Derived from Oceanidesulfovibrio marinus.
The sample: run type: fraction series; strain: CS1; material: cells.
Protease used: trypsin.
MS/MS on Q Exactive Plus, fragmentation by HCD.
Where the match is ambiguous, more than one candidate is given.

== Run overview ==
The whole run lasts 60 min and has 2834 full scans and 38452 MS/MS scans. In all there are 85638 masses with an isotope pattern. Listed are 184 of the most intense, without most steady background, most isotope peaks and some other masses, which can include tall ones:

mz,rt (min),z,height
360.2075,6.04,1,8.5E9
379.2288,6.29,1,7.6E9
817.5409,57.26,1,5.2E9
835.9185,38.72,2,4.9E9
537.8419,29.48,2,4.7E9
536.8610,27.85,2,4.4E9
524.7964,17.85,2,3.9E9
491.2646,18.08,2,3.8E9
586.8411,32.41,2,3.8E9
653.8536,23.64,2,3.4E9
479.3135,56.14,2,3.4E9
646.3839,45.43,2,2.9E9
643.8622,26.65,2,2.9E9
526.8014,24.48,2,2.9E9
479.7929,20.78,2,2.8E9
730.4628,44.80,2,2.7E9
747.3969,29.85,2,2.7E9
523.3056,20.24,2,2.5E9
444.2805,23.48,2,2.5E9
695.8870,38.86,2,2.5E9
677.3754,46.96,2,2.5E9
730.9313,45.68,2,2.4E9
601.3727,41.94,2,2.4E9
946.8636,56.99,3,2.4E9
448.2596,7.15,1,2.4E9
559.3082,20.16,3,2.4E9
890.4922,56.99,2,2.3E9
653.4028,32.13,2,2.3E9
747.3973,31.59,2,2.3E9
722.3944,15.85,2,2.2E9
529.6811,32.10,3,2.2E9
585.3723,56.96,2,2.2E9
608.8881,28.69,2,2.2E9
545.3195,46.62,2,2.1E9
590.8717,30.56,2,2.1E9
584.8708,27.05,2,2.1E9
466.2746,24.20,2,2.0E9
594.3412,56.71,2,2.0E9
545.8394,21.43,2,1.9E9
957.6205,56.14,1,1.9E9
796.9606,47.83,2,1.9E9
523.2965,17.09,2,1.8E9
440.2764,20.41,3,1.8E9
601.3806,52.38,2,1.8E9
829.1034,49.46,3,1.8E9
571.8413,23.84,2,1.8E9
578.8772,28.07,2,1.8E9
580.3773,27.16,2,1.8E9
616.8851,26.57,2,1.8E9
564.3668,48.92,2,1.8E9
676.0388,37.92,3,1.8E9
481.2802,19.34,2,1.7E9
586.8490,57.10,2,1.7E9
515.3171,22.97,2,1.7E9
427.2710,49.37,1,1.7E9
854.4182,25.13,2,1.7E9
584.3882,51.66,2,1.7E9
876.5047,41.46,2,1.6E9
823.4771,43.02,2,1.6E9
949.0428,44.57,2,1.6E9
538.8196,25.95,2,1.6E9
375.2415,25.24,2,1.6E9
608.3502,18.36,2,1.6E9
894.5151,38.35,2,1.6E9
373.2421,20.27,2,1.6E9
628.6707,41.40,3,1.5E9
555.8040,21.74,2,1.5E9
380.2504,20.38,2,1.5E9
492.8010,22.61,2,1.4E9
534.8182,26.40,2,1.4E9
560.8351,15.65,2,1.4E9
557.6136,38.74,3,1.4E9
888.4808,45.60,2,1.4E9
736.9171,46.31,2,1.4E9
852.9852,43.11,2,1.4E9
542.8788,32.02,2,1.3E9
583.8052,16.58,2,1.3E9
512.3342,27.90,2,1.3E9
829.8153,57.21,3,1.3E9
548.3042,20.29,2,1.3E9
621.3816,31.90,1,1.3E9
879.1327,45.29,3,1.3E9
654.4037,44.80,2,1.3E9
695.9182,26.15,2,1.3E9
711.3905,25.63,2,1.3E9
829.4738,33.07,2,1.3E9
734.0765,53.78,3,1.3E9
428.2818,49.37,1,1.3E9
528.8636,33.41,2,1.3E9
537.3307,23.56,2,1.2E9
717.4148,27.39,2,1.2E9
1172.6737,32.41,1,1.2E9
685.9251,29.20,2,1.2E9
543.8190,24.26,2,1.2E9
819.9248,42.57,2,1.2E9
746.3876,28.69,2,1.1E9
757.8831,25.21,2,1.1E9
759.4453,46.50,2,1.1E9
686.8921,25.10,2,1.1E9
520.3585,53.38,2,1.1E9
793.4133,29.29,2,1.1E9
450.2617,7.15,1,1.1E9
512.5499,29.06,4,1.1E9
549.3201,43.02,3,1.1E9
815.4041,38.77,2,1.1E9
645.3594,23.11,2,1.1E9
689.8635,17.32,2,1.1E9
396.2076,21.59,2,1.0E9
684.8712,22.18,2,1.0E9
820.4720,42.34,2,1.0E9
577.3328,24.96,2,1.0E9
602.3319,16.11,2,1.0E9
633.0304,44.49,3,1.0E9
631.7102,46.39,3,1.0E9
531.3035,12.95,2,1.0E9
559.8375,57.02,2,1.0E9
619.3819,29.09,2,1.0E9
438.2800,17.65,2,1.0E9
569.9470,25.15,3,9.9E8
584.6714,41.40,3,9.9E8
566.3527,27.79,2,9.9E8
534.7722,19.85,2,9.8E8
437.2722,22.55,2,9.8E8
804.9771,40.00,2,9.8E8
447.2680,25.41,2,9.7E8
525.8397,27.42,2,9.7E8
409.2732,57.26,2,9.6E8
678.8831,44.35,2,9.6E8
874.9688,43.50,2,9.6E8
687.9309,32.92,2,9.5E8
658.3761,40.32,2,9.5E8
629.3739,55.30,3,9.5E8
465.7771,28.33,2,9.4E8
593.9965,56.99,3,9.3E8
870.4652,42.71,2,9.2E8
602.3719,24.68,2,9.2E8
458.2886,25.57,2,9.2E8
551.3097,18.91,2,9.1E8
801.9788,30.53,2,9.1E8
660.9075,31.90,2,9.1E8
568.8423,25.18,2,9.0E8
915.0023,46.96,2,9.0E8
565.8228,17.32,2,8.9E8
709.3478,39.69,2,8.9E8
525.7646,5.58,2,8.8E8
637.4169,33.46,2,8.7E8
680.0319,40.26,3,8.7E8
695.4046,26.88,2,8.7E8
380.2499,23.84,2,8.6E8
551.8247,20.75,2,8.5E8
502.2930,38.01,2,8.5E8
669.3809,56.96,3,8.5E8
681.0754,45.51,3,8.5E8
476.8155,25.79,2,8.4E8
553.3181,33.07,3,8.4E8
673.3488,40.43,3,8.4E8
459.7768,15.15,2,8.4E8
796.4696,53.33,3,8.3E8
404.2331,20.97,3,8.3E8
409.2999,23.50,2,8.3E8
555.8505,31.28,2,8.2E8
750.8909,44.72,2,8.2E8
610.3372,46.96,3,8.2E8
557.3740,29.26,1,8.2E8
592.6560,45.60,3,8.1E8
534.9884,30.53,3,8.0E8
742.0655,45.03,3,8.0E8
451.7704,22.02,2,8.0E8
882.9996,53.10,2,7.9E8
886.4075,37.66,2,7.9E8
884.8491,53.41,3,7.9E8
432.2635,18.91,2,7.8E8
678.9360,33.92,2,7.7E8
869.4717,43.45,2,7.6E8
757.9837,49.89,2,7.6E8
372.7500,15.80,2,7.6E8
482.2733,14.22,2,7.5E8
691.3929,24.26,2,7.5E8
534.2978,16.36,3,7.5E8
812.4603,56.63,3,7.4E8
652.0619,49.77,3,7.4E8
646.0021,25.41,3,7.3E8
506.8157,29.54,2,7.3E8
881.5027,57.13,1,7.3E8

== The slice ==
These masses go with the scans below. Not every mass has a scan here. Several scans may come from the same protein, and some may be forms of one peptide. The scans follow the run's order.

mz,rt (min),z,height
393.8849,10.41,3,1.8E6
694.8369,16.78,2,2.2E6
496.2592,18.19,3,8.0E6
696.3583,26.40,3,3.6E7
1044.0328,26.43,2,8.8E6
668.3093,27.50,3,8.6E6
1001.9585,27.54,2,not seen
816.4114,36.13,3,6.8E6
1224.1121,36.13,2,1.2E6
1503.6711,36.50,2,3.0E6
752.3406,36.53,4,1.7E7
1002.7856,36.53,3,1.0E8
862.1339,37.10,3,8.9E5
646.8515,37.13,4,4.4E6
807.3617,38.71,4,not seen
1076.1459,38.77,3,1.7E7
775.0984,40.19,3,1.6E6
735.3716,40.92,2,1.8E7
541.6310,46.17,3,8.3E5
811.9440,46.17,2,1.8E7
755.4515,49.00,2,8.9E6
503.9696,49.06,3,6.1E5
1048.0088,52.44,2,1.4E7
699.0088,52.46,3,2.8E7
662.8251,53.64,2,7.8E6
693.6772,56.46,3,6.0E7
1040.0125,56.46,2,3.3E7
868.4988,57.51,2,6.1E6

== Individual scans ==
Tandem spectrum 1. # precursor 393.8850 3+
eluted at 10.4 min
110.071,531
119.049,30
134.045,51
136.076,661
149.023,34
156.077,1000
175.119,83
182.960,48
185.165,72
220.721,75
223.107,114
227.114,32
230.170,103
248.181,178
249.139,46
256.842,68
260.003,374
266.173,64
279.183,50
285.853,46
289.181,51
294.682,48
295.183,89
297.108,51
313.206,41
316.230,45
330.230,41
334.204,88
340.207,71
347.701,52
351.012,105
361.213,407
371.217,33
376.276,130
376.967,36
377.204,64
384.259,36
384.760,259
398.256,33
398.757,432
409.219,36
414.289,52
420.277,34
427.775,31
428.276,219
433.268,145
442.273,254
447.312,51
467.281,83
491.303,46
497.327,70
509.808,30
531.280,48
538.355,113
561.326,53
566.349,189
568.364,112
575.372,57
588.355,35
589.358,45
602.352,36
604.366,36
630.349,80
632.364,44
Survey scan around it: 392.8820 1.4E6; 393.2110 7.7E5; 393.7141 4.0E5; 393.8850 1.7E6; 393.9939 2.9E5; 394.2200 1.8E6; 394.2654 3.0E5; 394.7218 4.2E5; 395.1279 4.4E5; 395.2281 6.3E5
Putative IDs: none found

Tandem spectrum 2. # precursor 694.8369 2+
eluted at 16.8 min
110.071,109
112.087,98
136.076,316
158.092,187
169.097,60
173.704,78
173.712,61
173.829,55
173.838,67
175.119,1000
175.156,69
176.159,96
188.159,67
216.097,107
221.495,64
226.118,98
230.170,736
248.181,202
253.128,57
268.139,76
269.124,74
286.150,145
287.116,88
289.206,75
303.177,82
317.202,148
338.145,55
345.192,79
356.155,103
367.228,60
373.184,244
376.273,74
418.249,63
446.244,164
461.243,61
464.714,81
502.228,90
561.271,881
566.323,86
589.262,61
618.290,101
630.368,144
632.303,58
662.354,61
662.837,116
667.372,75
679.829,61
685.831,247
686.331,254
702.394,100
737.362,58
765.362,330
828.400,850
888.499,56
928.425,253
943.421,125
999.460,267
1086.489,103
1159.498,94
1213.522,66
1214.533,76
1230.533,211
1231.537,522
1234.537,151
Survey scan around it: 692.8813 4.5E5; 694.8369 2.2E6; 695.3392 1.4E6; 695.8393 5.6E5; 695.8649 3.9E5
Putative IDs: {"(tmt)-SEDGFYASQR": "very strong"}
Fragment matches: 175.119 y1 +R, 303.177 y2 +Q, 461.243 y4 +AS, 828.400 y7 +GFY, 943.421 y8 +D, 317.202 b1 +(tmt)-S, 446.244 b2 +E, 561.271 b3 +D, 618.290 b4 +G, 765.362 b5 +F, 928.425 b6 +Y, 999.460 b7 +A, 1086.489 b8 +S, 1214.533 b9 +Q, 158.092 y1-NH3, 286.150 y2-NH3, 373.184 y3-NH3, 289.206 a1, 418.249 a2, 737.362 a5, 685.831 prec-H2O++, 686.331 prec-NH3++, 216.097 internal-SQ, 112.087 imm R-NH3, 136.076 imm Y, 230.170 whole tag

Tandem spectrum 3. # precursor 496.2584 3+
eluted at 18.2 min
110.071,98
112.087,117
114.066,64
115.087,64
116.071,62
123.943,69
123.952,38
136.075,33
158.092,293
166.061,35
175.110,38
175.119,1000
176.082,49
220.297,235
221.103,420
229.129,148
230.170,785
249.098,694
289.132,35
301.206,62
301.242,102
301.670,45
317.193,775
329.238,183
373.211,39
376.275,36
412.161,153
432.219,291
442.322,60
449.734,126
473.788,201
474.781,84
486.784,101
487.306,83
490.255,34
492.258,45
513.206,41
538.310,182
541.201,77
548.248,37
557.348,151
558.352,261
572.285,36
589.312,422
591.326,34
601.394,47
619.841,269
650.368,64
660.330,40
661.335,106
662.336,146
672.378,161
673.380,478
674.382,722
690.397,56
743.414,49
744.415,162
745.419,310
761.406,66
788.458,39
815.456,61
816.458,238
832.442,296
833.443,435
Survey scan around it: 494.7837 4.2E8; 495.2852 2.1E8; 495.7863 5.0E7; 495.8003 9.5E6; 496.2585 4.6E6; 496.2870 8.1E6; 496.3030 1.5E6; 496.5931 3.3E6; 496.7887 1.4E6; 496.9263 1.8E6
Putative IDs: not identified
Seems to contain ions of: (tmt)-VLDDAAR, charge 2, m/z 494.78; its peaks: 175.119 y1, 317.193 y3, 432.219 y4, 442.322 b2, 557.348 b3, 660.330 y6, 672.378 b4, 743.414 b5

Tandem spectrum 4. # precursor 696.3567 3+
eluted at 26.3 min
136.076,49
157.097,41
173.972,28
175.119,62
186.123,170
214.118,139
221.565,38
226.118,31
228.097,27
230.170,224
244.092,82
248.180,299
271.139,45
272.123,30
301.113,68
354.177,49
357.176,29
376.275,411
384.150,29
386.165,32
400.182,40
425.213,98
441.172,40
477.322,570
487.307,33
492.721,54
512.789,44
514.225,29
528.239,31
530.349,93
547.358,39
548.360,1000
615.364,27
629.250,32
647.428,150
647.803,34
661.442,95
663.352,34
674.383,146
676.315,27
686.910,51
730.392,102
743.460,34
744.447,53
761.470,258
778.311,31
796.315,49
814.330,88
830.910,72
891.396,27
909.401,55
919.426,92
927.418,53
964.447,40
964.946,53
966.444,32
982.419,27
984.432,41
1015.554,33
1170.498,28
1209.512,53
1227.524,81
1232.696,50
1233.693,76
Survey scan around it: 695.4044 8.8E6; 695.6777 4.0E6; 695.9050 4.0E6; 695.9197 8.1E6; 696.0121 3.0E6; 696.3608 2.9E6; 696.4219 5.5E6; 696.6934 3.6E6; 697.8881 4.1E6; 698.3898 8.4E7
Putative IDs: {"STGPGGGDGGALGADGVNVATK(tmt)": "very strong"}
Fragment matches: 376.275 y1 +K(tmt), 477.322 y2 +T, 548.360 y3 +A, 647.428 y4 +V, 761.470 y5 +N, 400.182 b5, 514.225 b7 +GG, 629.250 b8 +D, 814.330 b11 +GGA, 927.418 b12 +L, 984.432 b13 +G, 1170.498 b15 +AD, 1227.524 b16 +G, 530.349 y3-H2O, 743.460 y5-H2O, 744.447 y5-NH3, 1015.554 y8-NH3, 228.097 b3-H2O, 796.315 b11-H2O, 909.401 b12-H2O, 1209.512 b16-H2O, 157.097 internal-GV, 186.123 internal-VN-CO, 214.118 internal-VN, 244.092 internal-GAD, 271.139 internal-GVN, 272.123 internal-DGV, 301.113 internal-DGGA, 357.176 internal-LGAD, 384.150 internal-PGGGD, 386.165 internal-DGVN, 441.172 internal-PGGGDG, 230.170 whole tag

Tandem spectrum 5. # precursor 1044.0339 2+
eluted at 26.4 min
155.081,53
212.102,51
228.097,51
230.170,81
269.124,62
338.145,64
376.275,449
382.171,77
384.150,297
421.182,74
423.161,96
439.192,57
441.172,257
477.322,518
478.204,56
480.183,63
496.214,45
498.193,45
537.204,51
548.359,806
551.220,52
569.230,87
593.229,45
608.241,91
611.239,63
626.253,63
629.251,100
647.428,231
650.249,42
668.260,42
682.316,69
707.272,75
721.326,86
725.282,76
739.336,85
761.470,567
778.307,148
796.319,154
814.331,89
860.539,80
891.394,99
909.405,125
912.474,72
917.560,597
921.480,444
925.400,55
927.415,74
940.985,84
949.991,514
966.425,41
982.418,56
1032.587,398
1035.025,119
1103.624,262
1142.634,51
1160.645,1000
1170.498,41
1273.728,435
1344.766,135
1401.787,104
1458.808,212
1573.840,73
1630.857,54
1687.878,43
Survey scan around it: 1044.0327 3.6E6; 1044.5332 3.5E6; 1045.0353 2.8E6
Same neutral mass as scan 4, in a different charge state and at about the same time. The peaks in common include scan 4's b11, b12, b15, y1, y2, y3, y4 and y5.
Putative IDs: {"STGPGGGDGGALGADGVNVATK(tmt)": "very strong"}
Fragment matches: 376.275 y1 +K(tmt), 477.322 y2 +T, 548.359 y3 +A, 647.428 y4 +V, 761.470 y5 +N, 860.539 y6 +V, 917.560 y7 +G, 1032.587 y8 +D, 1103.624 y9 +A, 1160.645 y10 +G, 1273.728 y11 +L, 1344.766 y12 +A, 1401.787 y13 +G, 1458.808 y14 +G, 1573.840 y15 +D, 1630.857 y16 +G, 1687.878 y17 +G, 921.480 y19++ +PG, 949.991 y20++ +G, 629.251 b8, 814.331 b11 +GGA, 927.415 b12 +L, 1170.498 b15 +GAD, 1142.634 y10-H2O, 912.474 y19-H2O++, 940.985 y20-H2O++, 228.097 b3-H2O, 382.171 b5-H2O, 439.192 b6-H2O, 496.214 b7-H2O, 611.239 b8-H2O, 668.260 b9-H2O, 725.282 b10-H2O, 796.319 b11-H2O, 909.405 b12-H2O, 966.425 b13-H2O, 1035.025 prec-H2O++, 155.081 internal-GP, 212.102 internal-GPG, 269.124 internal-GPGG, 384.150 internal-PGGGD, 441.172 internal-PGGGDG, 230.170 whole tag

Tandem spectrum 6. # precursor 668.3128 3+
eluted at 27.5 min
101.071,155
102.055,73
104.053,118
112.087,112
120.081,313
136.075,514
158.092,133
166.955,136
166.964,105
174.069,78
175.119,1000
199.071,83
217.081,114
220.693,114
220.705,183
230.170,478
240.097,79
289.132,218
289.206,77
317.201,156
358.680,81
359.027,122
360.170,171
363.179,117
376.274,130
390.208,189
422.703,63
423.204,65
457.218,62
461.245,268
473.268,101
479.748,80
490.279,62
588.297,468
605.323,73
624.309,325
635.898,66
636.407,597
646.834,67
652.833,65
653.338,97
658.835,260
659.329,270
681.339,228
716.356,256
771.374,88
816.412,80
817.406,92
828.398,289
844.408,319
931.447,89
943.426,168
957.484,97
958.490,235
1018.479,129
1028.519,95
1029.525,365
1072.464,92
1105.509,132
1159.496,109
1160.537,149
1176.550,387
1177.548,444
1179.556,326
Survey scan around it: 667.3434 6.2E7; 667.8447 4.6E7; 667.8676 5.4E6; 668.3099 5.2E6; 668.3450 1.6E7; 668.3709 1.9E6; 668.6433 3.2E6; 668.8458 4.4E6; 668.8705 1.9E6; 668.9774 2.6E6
Relative to scan 2, the neutral mass is about 614.26 Da heavier. Shared peaks include that scan's y1, y4, y7 and y8. Shifted by that mass: that scan's b1 to 931.447 (b6 here).
Putative IDs: {"(tmt)-GWDQQSEDGFYASQR": "strong"}
Fragment matches: 175.119 y1 +R, 390.208 y3 +SQ, 461.245 y4 +A, 624.309 y5 +Y, 771.374 y6 +F, 828.398 y7 +G, 943.426 y8 +D, 1072.464 y9 +E, 1159.496 y10 +S, 473.268 b2 +(tmt)-GW, 588.297 b3 +D, 716.356 b4 +Q, 844.408 b5 +Q, 931.447 b6 +S, 158.092 y1-NH3, 101.071 imm Q, 102.055 imm E, 112.087 imm R-NH3, 120.081 imm F, 136.075 imm Y, 230.170 whole tag

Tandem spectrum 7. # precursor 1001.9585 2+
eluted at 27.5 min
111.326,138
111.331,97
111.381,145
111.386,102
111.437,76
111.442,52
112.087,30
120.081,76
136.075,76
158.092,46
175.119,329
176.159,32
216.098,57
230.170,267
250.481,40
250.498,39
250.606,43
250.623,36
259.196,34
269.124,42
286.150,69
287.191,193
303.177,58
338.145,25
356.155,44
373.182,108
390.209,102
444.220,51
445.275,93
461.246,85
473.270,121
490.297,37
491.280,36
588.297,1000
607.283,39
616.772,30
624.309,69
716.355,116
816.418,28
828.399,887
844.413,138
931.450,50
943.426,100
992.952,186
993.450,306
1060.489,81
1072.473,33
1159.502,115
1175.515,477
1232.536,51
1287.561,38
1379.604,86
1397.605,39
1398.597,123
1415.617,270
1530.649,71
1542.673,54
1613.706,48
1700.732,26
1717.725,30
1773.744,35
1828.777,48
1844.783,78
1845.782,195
Same neutral mass as scan 6, in a different charge state and at about the same time. Recurring here: that scan's y1, y3, y4, y5, y7, y8, y9 and y10.
Putative IDs: {"(tmt)-GWDQQSEDGFYASQR": "very strong"}
Fragment matches: 175.119 y1 +R, 303.177 y2 +Q, 390.209 y3 +S, 461.246 y4 +A, 624.309 y5 +Y, 828.399 y7 +GF, 943.426 y8 +D, 1072.473 y9 +E, 1159.502 y10 +S, 1287.561 y11 +Q, 1415.617 y12 +Q, 1530.649 y13 +D, 287.191 b1 +(tmt)-G, 473.270 b2 +W, 588.297 b3 +D, 716.355 b4 +Q, 844.413 b5 +Q, 931.450 b6 +S, 1060.489 b7 +E, 1175.515 b8 +D, 1232.536 b9 +G, 1379.604 b10 +F, 1542.673 b11 +Y, 1613.706 b12 +A, 1700.732 b13 +S, 158.092 y1-NH3, 286.150 y2-NH3, 373.182 y3-NH3, 444.220 y4-NH3, 607.283 y5-NH3, 1397.605 y12-H2O, 1398.597 y12-NH3, 259.196 a1, 445.275 a2, 816.418 a5, 992.952 prec-H2O++, 993.450 prec-NH3++, 216.098 internal-QS, 112.087 imm R-NH3, 120.081 imm F, 136.075 imm Y, 230.170 whole tag

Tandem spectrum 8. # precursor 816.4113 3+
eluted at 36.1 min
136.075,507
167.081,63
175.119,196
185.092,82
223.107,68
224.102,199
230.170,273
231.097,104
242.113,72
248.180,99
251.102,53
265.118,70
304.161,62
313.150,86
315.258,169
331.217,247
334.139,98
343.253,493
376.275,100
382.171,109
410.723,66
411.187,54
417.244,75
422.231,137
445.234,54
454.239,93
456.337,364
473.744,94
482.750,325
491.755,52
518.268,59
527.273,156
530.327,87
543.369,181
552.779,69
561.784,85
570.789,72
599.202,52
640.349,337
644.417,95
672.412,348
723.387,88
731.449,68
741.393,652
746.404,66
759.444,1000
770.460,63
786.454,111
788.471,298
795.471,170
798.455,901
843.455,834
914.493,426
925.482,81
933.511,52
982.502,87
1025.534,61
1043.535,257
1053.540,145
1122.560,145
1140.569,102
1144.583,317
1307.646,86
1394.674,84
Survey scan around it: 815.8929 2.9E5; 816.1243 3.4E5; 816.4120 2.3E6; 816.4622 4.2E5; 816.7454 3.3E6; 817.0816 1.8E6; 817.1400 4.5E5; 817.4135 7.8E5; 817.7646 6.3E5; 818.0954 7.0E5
Putative IDs: {"(tmt)-TPPDTPSGASYTEAPSEILER": "very strong"}
Fragment matches: 175.119 y1 +R, 304.161 y2 +E, 417.244 y3 +L, 530.327 y4 +I, 746.404 y6 +SE, 843.455 y7 +P, 422.231 y7++, 914.493 y8 +A, 1043.535 y9 +E, 1144.583 y10 +T, 1307.646 y11 +Y, 1394.674 y12 +S, 331.217 b1 +(tmt)-T, 640.349 b4 +PPD, 741.393 b5 +T, 925.482 b7 +PS, 982.502 b8 +G, 1053.540 b9 +A, 1140.569 b10 +S, 1025.534 y9-H2O, 723.387 b5-H2O, 1122.560 b10-H2O, 167.081 internal-PS-H2O, 185.092 internal-PS, 223.107 internal-SY-CO, 224.102 internal-PSG-H2O, 231.097 internal-TE, 242.113 internal-PSG, 251.102 internal-SY, 265.118 internal-YT, 313.150 internal-PSGA, 411.187 internal-PPDT, 136.075 imm Y, 230.170 whole tag

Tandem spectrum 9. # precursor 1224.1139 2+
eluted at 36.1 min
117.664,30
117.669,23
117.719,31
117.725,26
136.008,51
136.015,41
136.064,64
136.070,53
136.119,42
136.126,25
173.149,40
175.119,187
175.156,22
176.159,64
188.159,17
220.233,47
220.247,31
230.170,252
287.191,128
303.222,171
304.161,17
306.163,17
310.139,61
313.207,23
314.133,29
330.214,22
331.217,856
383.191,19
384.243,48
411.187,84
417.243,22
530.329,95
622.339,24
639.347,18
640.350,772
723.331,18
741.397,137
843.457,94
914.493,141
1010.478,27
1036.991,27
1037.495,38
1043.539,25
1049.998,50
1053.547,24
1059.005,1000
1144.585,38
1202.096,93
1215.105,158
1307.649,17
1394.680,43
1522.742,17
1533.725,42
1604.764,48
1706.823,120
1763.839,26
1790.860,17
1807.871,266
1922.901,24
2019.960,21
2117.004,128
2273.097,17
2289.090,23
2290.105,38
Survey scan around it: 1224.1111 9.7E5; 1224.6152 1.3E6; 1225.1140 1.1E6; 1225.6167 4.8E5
The same neutral mass as scan 8, at another charge and at about the same time. The peaks in common include scan 8's y3, y4, y7, y8, y9, y10, y11 and y12.
Putative IDs: {"(tmt)-TPPDTPSGASYTEAPSEILER": "very strong"}
Fragment matches: 175.119 y1 +R, 304.161 y2 +E, 417.243 y3 +L, 530.329 y4 +I, 843.457 y7 +PSE, 914.493 y8 +A, 1043.539 y9 +E, 1144.585 y10 +T, 1307.649 y11 +Y, 1394.680 y12 +S, 1522.742 y14 +GA, 1706.823 y16 +PS, 1807.871 y17 +T, 1922.901 y18 +D, 2019.960 y19 +P, 1010.478 y19++, 2117.004 y20 +P, 1059.005 y20++, 331.217 b1 +(tmt)-T, 640.350 b4 +PPD, 741.397 b5 +T, 1053.547 b9, 1533.725 b13, 1604.764 b14 +A, 2273.097 b20, 1049.998 y20-H2O++, 622.339 b4-H2O, 303.222 a1, 1215.105 prec-H2O++, 310.139 internal-PPD, 314.133 internal-PDT, 411.187 internal-PPDT, 230.170 whole tag

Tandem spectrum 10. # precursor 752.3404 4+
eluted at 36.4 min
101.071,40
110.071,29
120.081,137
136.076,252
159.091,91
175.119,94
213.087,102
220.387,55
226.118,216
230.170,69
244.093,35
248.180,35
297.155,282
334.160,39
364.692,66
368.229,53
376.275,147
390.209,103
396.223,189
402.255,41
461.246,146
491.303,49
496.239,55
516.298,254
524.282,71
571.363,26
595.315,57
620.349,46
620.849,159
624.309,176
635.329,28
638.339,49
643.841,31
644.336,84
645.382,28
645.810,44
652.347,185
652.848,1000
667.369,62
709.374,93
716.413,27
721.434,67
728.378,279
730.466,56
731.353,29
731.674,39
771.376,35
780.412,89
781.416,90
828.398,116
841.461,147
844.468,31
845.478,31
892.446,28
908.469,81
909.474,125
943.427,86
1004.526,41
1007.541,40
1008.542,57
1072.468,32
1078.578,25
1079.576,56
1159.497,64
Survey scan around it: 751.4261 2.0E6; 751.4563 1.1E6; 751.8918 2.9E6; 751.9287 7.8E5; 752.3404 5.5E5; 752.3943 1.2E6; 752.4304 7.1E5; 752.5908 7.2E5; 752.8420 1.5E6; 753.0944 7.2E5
Against scan 6, this peptide measures about 1003.42 Da heavier. Recurring here: scan 6's y3, y4, y5, y6, y7, y8, y9 and y10.
Putative IDs: {"(tmt)-TANPDLYDNGWDQQSEDGFYASQR": "very strong"}
Fragment matches: 175.119 y1 +R, 390.209 y3 +SQ, 461.246 y4 +A, 624.309 y5 +Y, 771.376 y6 +F, 828.398 y7 +G, 943.427 y8 +D, 1072.468 y9 +E, 1159.497 y10 +S, 402.255 b2 +(tmt)-TA, 516.298 b3 +N, 728.378 b5 +PD, 841.461 b6 +L, 1004.526 b7 +Y, 101.071 imm Q, 120.081 imm F, 136.076 imm Y, 159.091 imm W, 230.170 whole tag

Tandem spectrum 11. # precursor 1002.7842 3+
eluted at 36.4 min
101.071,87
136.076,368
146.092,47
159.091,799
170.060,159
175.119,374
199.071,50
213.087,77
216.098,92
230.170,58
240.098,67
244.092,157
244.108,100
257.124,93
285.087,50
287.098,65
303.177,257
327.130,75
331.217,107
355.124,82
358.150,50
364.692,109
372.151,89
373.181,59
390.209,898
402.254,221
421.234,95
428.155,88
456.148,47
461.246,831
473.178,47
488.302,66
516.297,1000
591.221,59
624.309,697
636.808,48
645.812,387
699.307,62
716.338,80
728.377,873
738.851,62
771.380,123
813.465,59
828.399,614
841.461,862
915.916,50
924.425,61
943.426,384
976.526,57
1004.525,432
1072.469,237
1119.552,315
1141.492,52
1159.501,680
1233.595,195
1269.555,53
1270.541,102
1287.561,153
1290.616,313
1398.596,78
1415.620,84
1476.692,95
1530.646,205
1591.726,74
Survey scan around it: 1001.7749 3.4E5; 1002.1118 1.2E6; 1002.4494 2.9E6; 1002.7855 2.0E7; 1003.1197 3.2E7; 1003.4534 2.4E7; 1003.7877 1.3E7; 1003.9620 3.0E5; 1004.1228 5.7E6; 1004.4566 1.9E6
The same neutral mass as scan 10, in a different charge state and at about the same time. The peaks in common include that scan's y3, y4, y5, y6, y7, y8, y9 and y10.
Putative IDs: {"(tmt)-TANPDLYDNGWDQQSEDGFYASQR": "very strong"}
Fragment matches: 175.119 y1 +R, 303.177 y2 +Q, 390.209 y3 +S, 461.246 y4 +A, 624.309 y5 +Y, 771.380 y6 +F, 828.399 y7 +G, 943.426 y8 +D, 1072.469 y9 +E, 1159.501 y10 +S, 1287.561 y11 +Q, 1415.620 y12 +Q, 1530.646 y13 +D, 331.217 b1 +(tmt)-T, 402.254 b2 +A, 516.297 b3 +N, 728.377 b5 +PD, 841.461 b6 +L, 1004.525 b7 +Y, 1119.552 b8 +D, 1233.595 b9 +N, 1290.616 b10 +G, 1476.692 b11 +W, 1591.726 b12 +D, 373.181 y3-NH3, 1141.492 y10-H2O, 1269.555 y11-H2O, 1270.541 y11-NH3, 1398.596 y12-NH3, 699.307 y12-H2O++, 488.302 a3, 813.465 a6, 976.526 a7, 213.087 internal-PD, 216.098 internal-QS, 244.092 internal-DQ, 244.108 internal-GW, 257.124 internal-QQ, 287.098 internal-DNG, 327.130 internal-NPD, 358.150 internal-NGW, 372.151 internal-DQQ, 473.178 internal-DNGW, 101.071 imm Q, 136.076 imm Y, 159.091 imm W, 230.170 whole tag

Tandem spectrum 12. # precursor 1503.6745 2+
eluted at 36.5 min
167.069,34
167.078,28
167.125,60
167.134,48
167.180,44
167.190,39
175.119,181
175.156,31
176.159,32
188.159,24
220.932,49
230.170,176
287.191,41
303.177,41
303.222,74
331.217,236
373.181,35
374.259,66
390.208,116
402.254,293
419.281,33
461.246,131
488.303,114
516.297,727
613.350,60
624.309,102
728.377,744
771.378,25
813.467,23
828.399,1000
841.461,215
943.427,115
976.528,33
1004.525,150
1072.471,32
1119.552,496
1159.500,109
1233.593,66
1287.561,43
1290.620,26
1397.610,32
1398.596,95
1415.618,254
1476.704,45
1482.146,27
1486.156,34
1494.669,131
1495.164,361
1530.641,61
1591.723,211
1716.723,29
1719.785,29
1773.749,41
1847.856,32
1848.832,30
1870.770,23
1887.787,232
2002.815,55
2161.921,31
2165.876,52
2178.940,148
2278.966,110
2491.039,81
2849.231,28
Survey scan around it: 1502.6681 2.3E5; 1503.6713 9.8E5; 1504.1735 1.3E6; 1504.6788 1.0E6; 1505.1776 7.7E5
The same neutral mass as scan 10, at another charge and at about the same time. Recurring here: that scan's y3, y4, y5, y6, y7, y8, y9 and y10.
Putative IDs: {"(tmt)-TANPDLYDNGWDQQSEDGFYASQR": "very strong"}
Fragment matches: 175.119 y1 +R, 303.177 y2 +Q, 390.208 y3 +S, 461.246 y4 +A, 624.309 y5 +Y, 771.378 y6 +F, 828.399 y7 +G, 943.427 y8 +D, 1072.471 y9 +E, 1159.500 y10 +S, 1287.561 y11 +Q, 1415.618 y12 +Q, 1530.641 y13 +D, 1716.723 y14 +W, 1773.749 y15 +G, 1887.787 y16 +N, 2002.815 y17 +D, 2165.876 y18 +Y, 2278.966 y19 +L, 2491.039 y21 +PD, 331.217 b1 +(tmt)-T, 402.254 b2 +A, 516.297 b3 +N, 613.350 b4 +P, 728.377 b5 +D, 841.461 b6 +L, 1004.525 b7 +Y, 1119.552 b8 +D, 1233.593 b9 +N, 1290.620 b10 +G, 1476.704 b11 +W, 1591.723 b12 +D, 1719.785 b13 +Q, 2178.940 b17, 373.181 y3-NH3, 1397.610 y12-H2O, 1398.596 y12-NH3, 1870.770 y16-NH3, 2161.921 b17-NH3, 303.222 a1, 374.259 a2, 488.303 a3, 813.467 a6, 976.528 a7, 1494.669 prec-H2O++, 1495.164 prec-NH3++, 230.170 whole tag

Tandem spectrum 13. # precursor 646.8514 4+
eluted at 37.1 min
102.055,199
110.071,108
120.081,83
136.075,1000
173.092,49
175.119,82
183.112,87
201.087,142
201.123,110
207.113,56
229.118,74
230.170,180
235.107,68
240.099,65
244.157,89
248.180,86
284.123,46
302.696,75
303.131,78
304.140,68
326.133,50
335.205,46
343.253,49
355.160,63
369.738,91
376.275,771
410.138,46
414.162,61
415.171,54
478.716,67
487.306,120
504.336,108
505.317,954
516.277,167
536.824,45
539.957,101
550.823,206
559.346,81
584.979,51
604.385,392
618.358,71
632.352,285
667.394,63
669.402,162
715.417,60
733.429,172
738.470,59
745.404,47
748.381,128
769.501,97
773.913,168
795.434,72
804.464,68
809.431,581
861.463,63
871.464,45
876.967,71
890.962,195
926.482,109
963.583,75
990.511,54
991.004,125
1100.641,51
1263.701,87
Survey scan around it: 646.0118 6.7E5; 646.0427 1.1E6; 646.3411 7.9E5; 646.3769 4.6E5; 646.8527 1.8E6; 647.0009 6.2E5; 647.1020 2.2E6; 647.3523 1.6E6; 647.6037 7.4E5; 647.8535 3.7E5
Putative IDs: {"(tmt)-LVVLDGHHYPEGAYAEVEK(tmt)": "very strong"}
Fragment matches: 376.275 y1 +K(tmt), 505.317 y2 +E, 604.385 y3 +V, 302.696 y3++, 733.429 y4 +E, 804.464 y5 +A, 343.253 b1 +(tmt)-L, 769.501 b5, 963.583 b7 +GH, 1100.641 b8 +H, 550.823 b8++, 1263.701 b9 +Y, 632.352 b9++, 745.404 b11++ +PE, 773.913 b12++ +G, 516.277 b12+++, 809.431 b13++ +A, 539.957 b13+++, 890.962 b14++ +Y, 926.482 b15++ +A, 991.004 b16++ +E, 487.306 y2-H2O, 244.157 y2-H2O++, 715.417 y4-H2O, 173.092 internal-AE-CO, 201.087 internal-AE, 201.123 internal-LD-CO, 207.113 internal-AY-CO, 229.118 internal-LD, 235.107 internal-AY, 284.123 internal-PEG, 355.160 internal-PEGA, 102.055 imm E, 110.071 imm H, 136.075 imm Y, 230.170 whole tag

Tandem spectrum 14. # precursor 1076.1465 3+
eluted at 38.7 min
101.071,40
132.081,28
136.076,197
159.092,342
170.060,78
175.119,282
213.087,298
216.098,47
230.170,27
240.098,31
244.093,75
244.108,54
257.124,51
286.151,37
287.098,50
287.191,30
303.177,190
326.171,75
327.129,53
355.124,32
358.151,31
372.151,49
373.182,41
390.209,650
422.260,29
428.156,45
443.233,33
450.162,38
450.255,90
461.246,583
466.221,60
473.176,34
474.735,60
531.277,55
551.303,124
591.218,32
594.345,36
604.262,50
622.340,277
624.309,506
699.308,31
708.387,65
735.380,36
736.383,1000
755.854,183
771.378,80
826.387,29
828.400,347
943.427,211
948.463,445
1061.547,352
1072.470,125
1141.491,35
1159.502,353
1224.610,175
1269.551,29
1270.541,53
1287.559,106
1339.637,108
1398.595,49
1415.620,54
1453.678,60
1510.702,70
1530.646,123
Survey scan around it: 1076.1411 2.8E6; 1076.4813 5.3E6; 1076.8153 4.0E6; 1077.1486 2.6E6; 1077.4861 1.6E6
Relative to scan 12, this peptide measures about 220.08 Da heavier. Recurring here: scan 12's y6, y7, y8, y9, y10, y11, y12 and y13. Shifted by that mass: that scan's b1 to 551.303 (b3 here), b2 to 622.340 (b4 here), b3 to 736.383 (b5 here), b5 to 948.463 (b7 here), b6 to 1061.547 (b8 here).
Putative IDs: {"(tmt)-GYTANPDLYDNGWDQQSEDGFYASQR": "very strong"}
Fragment matches: 175.119 y1 +R, 303.177 y2 +Q, 390.209 y3 +S, 461.246 y4 +A, 624.309 y5 +Y, 771.378 y6 +F, 828.400 y7 +G, 943.427 y8 +D, 1072.470 y9 +E, 1159.502 y10 +S, 1287.559 y11 +Q, 1415.620 y12 +Q, 1530.646 y13 +D, 287.191 b1 +(tmt)-G, 450.255 b2 +Y, 551.303 b3 +T, 622.340 b4 +A, 736.383 b5 +N, 948.463 b7 +PD, 1061.547 b8 +L, 1224.610 b9 +Y, 1339.637 b10 +D, 1453.678 b11 +N, 1510.702 b12 +G, 286.151 y2-NH3, 373.182 y3-NH3, 443.233 y4-H2O, 1141.491 y10-H2O, 1269.551 y11-H2O, 1270.541 y11-NH3, 1398.595 y12-NH3, 699.308 y12-H2O++, 422.260 a2, 594.345 a4, 708.387 a5, 213.087 internal-PD, 216.098 internal-QS, 244.093 internal-DQ, 244.108 internal-GW, 257.124 internal-QQ, 287.098 internal-DNG, 326.171 internal-PDL, 327.129 internal-NPD, 358.151 internal-NGW, 372.151 internal-DQQ, 450.162 internal-YDNG, 473.176 internal-DNGW, 604.262 internal-PDLYD, 101.071 imm Q, 136.076 imm Y, 159.092 imm W, 230.170 whole tag

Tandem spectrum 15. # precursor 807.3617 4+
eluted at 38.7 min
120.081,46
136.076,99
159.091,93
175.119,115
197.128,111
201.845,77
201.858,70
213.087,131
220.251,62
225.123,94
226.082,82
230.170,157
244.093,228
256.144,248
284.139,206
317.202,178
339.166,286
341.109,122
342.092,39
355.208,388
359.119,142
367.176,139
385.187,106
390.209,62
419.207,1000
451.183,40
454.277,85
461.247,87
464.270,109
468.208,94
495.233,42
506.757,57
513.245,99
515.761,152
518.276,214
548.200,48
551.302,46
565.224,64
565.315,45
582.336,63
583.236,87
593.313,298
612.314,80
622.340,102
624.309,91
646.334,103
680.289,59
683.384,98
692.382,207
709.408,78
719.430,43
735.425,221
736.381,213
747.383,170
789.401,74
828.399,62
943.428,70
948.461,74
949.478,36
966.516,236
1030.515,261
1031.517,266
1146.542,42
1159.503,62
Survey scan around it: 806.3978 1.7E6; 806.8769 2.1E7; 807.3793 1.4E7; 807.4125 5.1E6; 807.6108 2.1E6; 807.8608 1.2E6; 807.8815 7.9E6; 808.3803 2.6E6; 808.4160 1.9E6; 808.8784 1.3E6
The same neutral mass as scan 14, in a different charge state and at about the same time. The peaks in common include scan 14's b7, y1, y3, y4, y5, y7, y8 and y10.
Putative IDs: {"(tmt)-GYTANPDLYDNGWDQQSEDGFYASQR": "strong"}
Fragment matches: 175.119 y1 +R, 390.209 y3 +SQ, 461.247 y4 +A, 624.309 y5 +Y, 828.399 y7 +GF, 943.428 y8 +D, 1159.503 y10 +SE, 551.302 b3 +(tmt)-GYT, 622.340 b4 +A, 736.381 b5 +N, 948.461 b7 +PD, 120.081 imm F, 136.076 imm Y, 159.091 imm W, 230.170 whole tag

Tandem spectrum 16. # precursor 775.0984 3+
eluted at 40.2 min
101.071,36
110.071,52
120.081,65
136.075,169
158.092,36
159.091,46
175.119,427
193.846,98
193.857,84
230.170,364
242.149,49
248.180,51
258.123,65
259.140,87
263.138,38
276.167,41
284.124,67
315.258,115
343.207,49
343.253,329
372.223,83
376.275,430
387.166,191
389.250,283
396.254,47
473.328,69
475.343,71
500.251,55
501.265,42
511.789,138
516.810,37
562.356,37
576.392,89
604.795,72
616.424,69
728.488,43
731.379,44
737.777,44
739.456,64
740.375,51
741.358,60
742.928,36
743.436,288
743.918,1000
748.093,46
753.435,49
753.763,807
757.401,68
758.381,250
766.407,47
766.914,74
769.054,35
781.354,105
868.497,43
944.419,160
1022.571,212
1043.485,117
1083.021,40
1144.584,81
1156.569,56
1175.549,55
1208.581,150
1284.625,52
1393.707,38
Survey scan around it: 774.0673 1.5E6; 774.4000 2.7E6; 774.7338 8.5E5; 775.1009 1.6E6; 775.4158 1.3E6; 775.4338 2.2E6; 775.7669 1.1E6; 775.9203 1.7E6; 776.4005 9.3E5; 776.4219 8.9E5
Putative IDs: unidentified

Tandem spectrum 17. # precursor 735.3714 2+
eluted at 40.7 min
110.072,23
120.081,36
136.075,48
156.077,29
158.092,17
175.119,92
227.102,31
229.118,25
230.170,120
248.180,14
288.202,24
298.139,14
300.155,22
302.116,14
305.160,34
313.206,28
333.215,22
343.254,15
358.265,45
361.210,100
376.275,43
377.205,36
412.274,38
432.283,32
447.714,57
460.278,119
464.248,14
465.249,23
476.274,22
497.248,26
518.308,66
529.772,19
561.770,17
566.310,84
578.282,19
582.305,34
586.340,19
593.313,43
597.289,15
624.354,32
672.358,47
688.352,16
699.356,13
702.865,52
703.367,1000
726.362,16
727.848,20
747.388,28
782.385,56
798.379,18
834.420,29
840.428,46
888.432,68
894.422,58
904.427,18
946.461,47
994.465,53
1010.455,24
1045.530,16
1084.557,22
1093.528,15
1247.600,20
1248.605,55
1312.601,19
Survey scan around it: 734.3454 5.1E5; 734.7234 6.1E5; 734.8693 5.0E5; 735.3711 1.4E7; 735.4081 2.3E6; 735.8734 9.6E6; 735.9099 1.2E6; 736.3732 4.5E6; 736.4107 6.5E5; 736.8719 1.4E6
Putative IDs: {"(tmt)-M(ox)VPDTDLMFR": "strong"}
Fragment matches: 175.119 y1 +R, 566.310 y4 +LMF, 782.385 y6 +TD, 994.465 y8 +PD, 1093.528 y9 +V, 377.205 b1 +(tmt)-M(ox), 476.274 b2 +V, 688.352 b4 +PD, 904.427 b6 +TD, 158.092 y1-NH3, 305.160 y2-NH3, 412.274 b2-CH4SO, 624.354 b4-CH4SO, 840.428 b6-CH4SO, 1084.557 b8-CH4SO, 703.367 prec-CH4SO++, 726.362 prec-H2O++, 120.081 imm F, 230.170 whole tag

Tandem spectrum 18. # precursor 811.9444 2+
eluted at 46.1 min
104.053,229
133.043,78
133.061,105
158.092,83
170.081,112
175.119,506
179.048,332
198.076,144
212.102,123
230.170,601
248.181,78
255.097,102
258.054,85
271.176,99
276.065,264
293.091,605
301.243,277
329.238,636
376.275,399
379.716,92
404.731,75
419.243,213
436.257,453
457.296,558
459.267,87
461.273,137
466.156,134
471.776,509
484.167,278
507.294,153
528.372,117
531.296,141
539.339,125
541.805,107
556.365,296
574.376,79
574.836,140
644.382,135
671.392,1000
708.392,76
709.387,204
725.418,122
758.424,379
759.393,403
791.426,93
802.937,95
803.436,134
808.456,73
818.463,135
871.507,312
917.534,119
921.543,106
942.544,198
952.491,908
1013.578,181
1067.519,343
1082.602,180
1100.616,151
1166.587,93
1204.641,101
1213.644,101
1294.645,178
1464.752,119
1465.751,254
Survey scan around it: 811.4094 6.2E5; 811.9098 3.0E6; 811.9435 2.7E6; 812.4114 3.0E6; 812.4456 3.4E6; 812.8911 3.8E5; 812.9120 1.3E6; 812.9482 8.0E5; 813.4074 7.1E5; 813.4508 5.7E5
Putative IDs: {"(tmt)-VQVDFVASEMLR": "very strong"}
Fragment matches: 175.119 y1 +R, 419.243 y3 +ML, 952.491 y8, 1067.519 y9 +D, 1166.587 y10 +V, 1294.645 y11 +Q, 329.238 b1 +(tmt)-V, 457.296 b2 +Q, 556.365 b3 +V, 671.392 b4 +D, 818.463 b5 +F, 917.534 b6 +V, 1204.641 b9 +ASE, 158.092 y1-NH3, 271.176 y2-NH3, 539.339 b3-NH3, 301.243 a1, 528.372 a3, 802.937 prec-H2O++, 803.436 prec-NH3++, 104.053 imm M, 230.170 whole tag

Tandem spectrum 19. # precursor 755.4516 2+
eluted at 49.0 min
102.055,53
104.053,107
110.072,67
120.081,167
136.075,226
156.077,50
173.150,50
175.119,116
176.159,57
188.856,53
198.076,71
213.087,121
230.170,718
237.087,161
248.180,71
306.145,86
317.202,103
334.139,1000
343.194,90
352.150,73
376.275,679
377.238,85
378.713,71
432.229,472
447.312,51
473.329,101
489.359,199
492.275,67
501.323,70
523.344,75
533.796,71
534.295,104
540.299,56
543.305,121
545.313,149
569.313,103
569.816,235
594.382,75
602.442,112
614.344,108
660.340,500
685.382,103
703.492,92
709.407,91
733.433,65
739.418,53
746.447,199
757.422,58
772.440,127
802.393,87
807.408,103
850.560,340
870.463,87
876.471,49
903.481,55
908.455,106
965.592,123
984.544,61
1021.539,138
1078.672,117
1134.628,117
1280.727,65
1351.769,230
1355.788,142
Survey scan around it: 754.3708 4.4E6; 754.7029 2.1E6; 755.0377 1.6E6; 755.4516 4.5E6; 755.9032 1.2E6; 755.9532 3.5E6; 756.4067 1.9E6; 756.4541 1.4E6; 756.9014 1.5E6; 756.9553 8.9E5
Putative IDs: {"(tmt)-SDIDFTLLK(tmt)": "very strong"}
Fragment matches: 376.275 y1 +K(tmt), 489.359 y2 +L, 602.442 y3 +L, 703.492 y4 +T, 850.560 y5 +F, 965.592 y6 +D, 1078.672 y7 +I, 317.202 b1 +(tmt)-S, 432.229 b2 +D, 545.313 b3 +I, 660.340 b4 +D, 807.408 b5 +F, 908.455 b6 +T, 1021.539 b7 +L, 1134.628 b8 +L, 746.447 prec-H2O++, 120.081 imm F, 230.170 whole tag

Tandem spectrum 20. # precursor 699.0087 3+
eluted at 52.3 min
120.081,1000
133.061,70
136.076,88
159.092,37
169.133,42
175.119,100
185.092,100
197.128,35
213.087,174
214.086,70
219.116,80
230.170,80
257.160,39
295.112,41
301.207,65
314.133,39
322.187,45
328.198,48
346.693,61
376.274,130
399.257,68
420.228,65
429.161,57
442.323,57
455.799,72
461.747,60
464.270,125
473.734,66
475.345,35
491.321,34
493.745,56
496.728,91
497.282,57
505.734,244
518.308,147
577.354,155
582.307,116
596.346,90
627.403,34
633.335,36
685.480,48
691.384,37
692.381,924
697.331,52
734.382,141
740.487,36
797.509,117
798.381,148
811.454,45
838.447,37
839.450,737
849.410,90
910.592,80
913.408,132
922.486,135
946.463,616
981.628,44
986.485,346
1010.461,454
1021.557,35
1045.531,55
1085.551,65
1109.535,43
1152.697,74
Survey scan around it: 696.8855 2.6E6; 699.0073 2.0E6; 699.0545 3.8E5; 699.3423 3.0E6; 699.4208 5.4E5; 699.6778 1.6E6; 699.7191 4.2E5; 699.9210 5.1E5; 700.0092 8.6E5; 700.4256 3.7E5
Putative IDs: {"(tmt)-AYIDFM(ox)VPDTDLM(ox)FR": "very strong"}
Fragment matches: 175.119 y1 +R, 322.187 y2 +F, 582.307 y4 +LM(ox), 697.331 y5 +D, 798.381 y6 +T, 913.408 y7 +D, 1010.461 y8 +P, 505.734 y8++, 1109.535 y9 +V, 301.207 b1 +(tmt)-A, 464.270 b2 +Y, 577.354 b3 +I, 692.381 b4 +D, 839.450 b5 +F, 986.485 b6 +M(ox), 1085.551 b7 +V, 518.308 y4-CH4SO, 633.335 y5-CH4SO, 734.382 y6-CH4SO, 849.410 y7-CH4SO, 946.463 y8-CH4SO, 473.734 y8-CH4SO++, 496.728 y8-H2O++, 1045.531 y9-CH4SO, 922.486 b6-CH4SO, 1021.557 b7-CH4SO, 811.454 a5, 169.133 internal-VP-CO, 185.092 internal-PD-CO, 197.128 internal-VP, 213.087 internal-PD, 295.112 internal-FM(ox), 314.133 internal-PDT, 429.161 internal-PDTD, 120.081 imm F, 136.076 imm Y, 230.170 whole tag

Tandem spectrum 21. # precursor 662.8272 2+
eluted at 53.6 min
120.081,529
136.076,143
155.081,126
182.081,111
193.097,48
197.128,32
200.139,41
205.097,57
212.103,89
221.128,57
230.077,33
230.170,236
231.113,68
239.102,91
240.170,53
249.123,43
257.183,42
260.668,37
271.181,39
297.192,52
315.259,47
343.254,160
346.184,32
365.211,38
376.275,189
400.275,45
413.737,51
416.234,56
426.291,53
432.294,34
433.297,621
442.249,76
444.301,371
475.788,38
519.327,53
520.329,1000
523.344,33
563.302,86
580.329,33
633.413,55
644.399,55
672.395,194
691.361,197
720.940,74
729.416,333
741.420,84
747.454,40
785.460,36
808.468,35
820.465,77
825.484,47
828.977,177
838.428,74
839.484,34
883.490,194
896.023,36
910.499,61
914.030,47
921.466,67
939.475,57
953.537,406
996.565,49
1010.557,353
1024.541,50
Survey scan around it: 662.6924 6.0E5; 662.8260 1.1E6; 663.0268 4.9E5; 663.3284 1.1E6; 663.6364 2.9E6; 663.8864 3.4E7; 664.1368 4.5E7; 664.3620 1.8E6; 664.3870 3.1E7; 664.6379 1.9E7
Putative IDs: {"(tmt)-GEFQFTFGY": "strong"}
Fragment matches: 182.081 y1 +Y, 239.102 y2 +G, 416.234 b2 +(tmt)-GE, 563.302 b3 +F, 691.361 b4 +Q, 838.428 b5 +F, 939.475 b6 +T, 921.466 b6-H2O, 120.081 imm F, 136.076 imm Y, 230.170 whole tag

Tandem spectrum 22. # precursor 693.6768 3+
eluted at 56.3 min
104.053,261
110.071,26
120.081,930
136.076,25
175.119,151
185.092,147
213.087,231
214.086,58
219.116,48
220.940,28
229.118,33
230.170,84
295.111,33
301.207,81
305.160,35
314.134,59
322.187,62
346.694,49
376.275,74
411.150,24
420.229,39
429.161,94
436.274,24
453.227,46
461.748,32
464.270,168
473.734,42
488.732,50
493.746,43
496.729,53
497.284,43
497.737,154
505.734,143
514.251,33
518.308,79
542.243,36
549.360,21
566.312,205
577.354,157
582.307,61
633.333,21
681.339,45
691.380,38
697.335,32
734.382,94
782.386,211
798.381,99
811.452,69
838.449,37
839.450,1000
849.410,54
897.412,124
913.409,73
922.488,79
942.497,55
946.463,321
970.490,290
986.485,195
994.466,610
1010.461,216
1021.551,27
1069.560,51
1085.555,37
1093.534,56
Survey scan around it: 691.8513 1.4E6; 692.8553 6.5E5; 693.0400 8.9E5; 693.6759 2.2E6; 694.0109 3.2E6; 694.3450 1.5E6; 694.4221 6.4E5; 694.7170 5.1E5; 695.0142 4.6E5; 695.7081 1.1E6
Relative to scan 20, the neutral mass is about 16.00 Da lighter. The peaks in common include scan 20's b1, b2, b3, b5, b6, b7, y1 and y2. Moved by the same mass: scan 20's y4 to 566.312, y5 to 681.339, y6 to 782.386, y7 to 897.412, y8 to 994.466.
Putative IDs: {"(tmt)-AYIDFM(ox)VPDTDLMFR": "very strong"}
Fragment matches: 175.119 y1 +R, 322.187 y2 +F, 453.227 y3 +M, 566.312 y4 +L, 681.339 y5 +D, 782.386 y6 +T, 897.412 y7 +D, 994.466 y8 +P, 497.737 y8++, 1093.534 y9 +V, 301.207 b1 +(tmt)-A, 464.270 b2 +Y, 577.354 b3 +I, 839.450 b5 +DF, 986.485 b6 +M(ox), 1085.555 b7 +V, 305.160 y2-NH3, 488.732 y8-H2O++, 922.488 b6-CH4SO, 1021.551 b7-CH4SO, 436.274 a2, 549.360 a3, 811.452 a5, 185.092 internal-PD-CO, 213.087 internal-PD, 229.118 internal-ID, 295.111 internal-FM(ox), 314.134 internal-PDT, 429.161 internal-PDTD, 542.243 internal-PDTDL, 104.053 imm M, 120.081 imm F, 136.076 imm Y, 230.170 whole tag

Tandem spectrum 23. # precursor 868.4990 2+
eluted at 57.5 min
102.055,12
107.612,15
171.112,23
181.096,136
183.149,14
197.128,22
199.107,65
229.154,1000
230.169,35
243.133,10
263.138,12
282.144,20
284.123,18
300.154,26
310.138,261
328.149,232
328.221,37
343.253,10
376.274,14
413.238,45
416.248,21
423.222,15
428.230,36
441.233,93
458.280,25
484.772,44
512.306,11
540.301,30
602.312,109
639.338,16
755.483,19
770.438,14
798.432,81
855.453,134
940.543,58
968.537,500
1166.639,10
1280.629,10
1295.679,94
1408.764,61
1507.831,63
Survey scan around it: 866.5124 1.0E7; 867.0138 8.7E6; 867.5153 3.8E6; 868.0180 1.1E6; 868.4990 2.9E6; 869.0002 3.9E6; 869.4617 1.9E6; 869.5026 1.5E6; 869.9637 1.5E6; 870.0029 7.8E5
Putative IDs: unassigned

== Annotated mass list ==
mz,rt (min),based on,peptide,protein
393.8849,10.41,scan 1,unknown,-
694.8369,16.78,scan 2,(tmt)-SEDGFYASQR,Outer membrane homotrimeric porin (A0A6P1ZL49)
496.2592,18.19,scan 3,unknown,-
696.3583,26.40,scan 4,STGPGGGDGGALGADGVNVATK(tmt),Outer membrane homotrimeric porin (A0A6P1ZL49)
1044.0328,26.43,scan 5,STGPGGGDGGALGADGVNVATK(tmt),Outer membrane homotrimeric porin (A0A6P1ZL49)
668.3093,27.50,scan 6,(tmt)-GWDQQSEDGFYASQR,Outer membrane homotrimeric porin (A0A6P1ZL49)
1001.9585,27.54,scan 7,(tmt)-GWDQQSEDGFYASQR,Outer membrane homotrimeric porin (A0A6P1ZL49)
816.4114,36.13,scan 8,(tmt)-TPPDTPSGASYTEAPSEILER,recJ
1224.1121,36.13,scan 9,(tmt)-TPPDTPSGASYTEAPSEILER,recJ
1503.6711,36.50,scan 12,(tmt)-TANPDLYDNGWDQQSEDGFYASQR,Outer membrane homotrimeric porin (A0A6P1ZL49)
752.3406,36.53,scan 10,(tmt)-TANPDLYDNGWDQQSEDGFYASQR,Outer membrane homotrimeric porin (A0A6P1ZL49)
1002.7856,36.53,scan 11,(tmt)-TANPDLYDNGWDQQSEDGFYASQR,Outer membrane homotrimeric porin (A0A6P1ZL49)
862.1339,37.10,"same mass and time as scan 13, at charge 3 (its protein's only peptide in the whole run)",(tmt)-LVVLDGHHYPEGAYAEVEK(tmt),C-terminal binding protein (A0A6P1ZD28) (rests on one peptide)
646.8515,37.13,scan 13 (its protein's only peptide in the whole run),(tmt)-LVVLDGHHYPEGAYAEVEK(tmt),C-terminal binding protein (A0A6P1ZD28) (rests on one peptide)
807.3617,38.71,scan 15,(tmt)-GYTANPDLYDNGWDQQSEDGFYASQR,Outer membrane homotrimeric porin (A0A6P1ZL49)
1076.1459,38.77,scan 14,(tmt)-GYTANPDLYDNGWDQQSEDGFYASQR,Outer membrane homotrimeric porin (A0A6P1ZL49)
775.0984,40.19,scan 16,unknown,-
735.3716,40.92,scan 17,(tmt)-M(ox)VPDTDLMFR,Outer membrane homotrimeric porin (A0A6P1ZL49)
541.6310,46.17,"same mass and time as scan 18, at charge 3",(tmt)-VQVDFVASEMLR,Outer membrane homotrimeric porin (A0A6P1ZL49)
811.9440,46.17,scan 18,(tmt)-VQVDFVASEMLR,Outer membrane homotrimeric porin (A0A6P1ZL49)
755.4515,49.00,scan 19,(tmt)-SDIDFTLLK(tmt),recJ
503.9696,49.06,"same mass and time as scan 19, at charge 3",(tmt)-SDIDFTLLK(tmt),recJ
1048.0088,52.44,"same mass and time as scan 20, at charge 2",(tmt)-AYIDFM(ox)VPDTDLM(ox)FR,Outer membrane homotrimeric porin (A0A6P1ZL49)
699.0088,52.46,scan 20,(tmt)-AYIDFM(ox)VPDTDLM(ox)FR,Outer membrane homotrimeric porin (A0A6P1ZL49)
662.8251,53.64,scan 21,(tmt)-GEFQFTFGY,Outer membrane homotrimeric porin (A0A6P1ZL49)
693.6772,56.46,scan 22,(tmt)-AYIDFM(ox)VPDTDLMFR,Outer membrane homotrimeric porin (A0A6P1ZL49)
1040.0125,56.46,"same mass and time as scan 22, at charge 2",(tmt)-AYIDFM(ox)VPDTDLMFR,Outer membrane homotrimeric porin (A0A6P1ZL49)
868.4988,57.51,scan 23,unknown,-

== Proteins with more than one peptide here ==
- Scans 2, 4, 5, 6, 7, 10, 11, 12, 14, 15, 17, 18, 20, 21 and 22: 9 peptides of Outer membrane homotrimeric porin (DQK91_00960, A0A6P1ZL49). These scans cover residues 30-62, 65-76, 91-112 and 114-128 of its 534 residues.
- Scans 8, 9 and 19: 2 peptides of Single-stranded-DNA-specific exonuclease RecJ (recJ, A0ABX6NKZ2). These scans cover residues 7-27 and 475-483 of its 581 residues.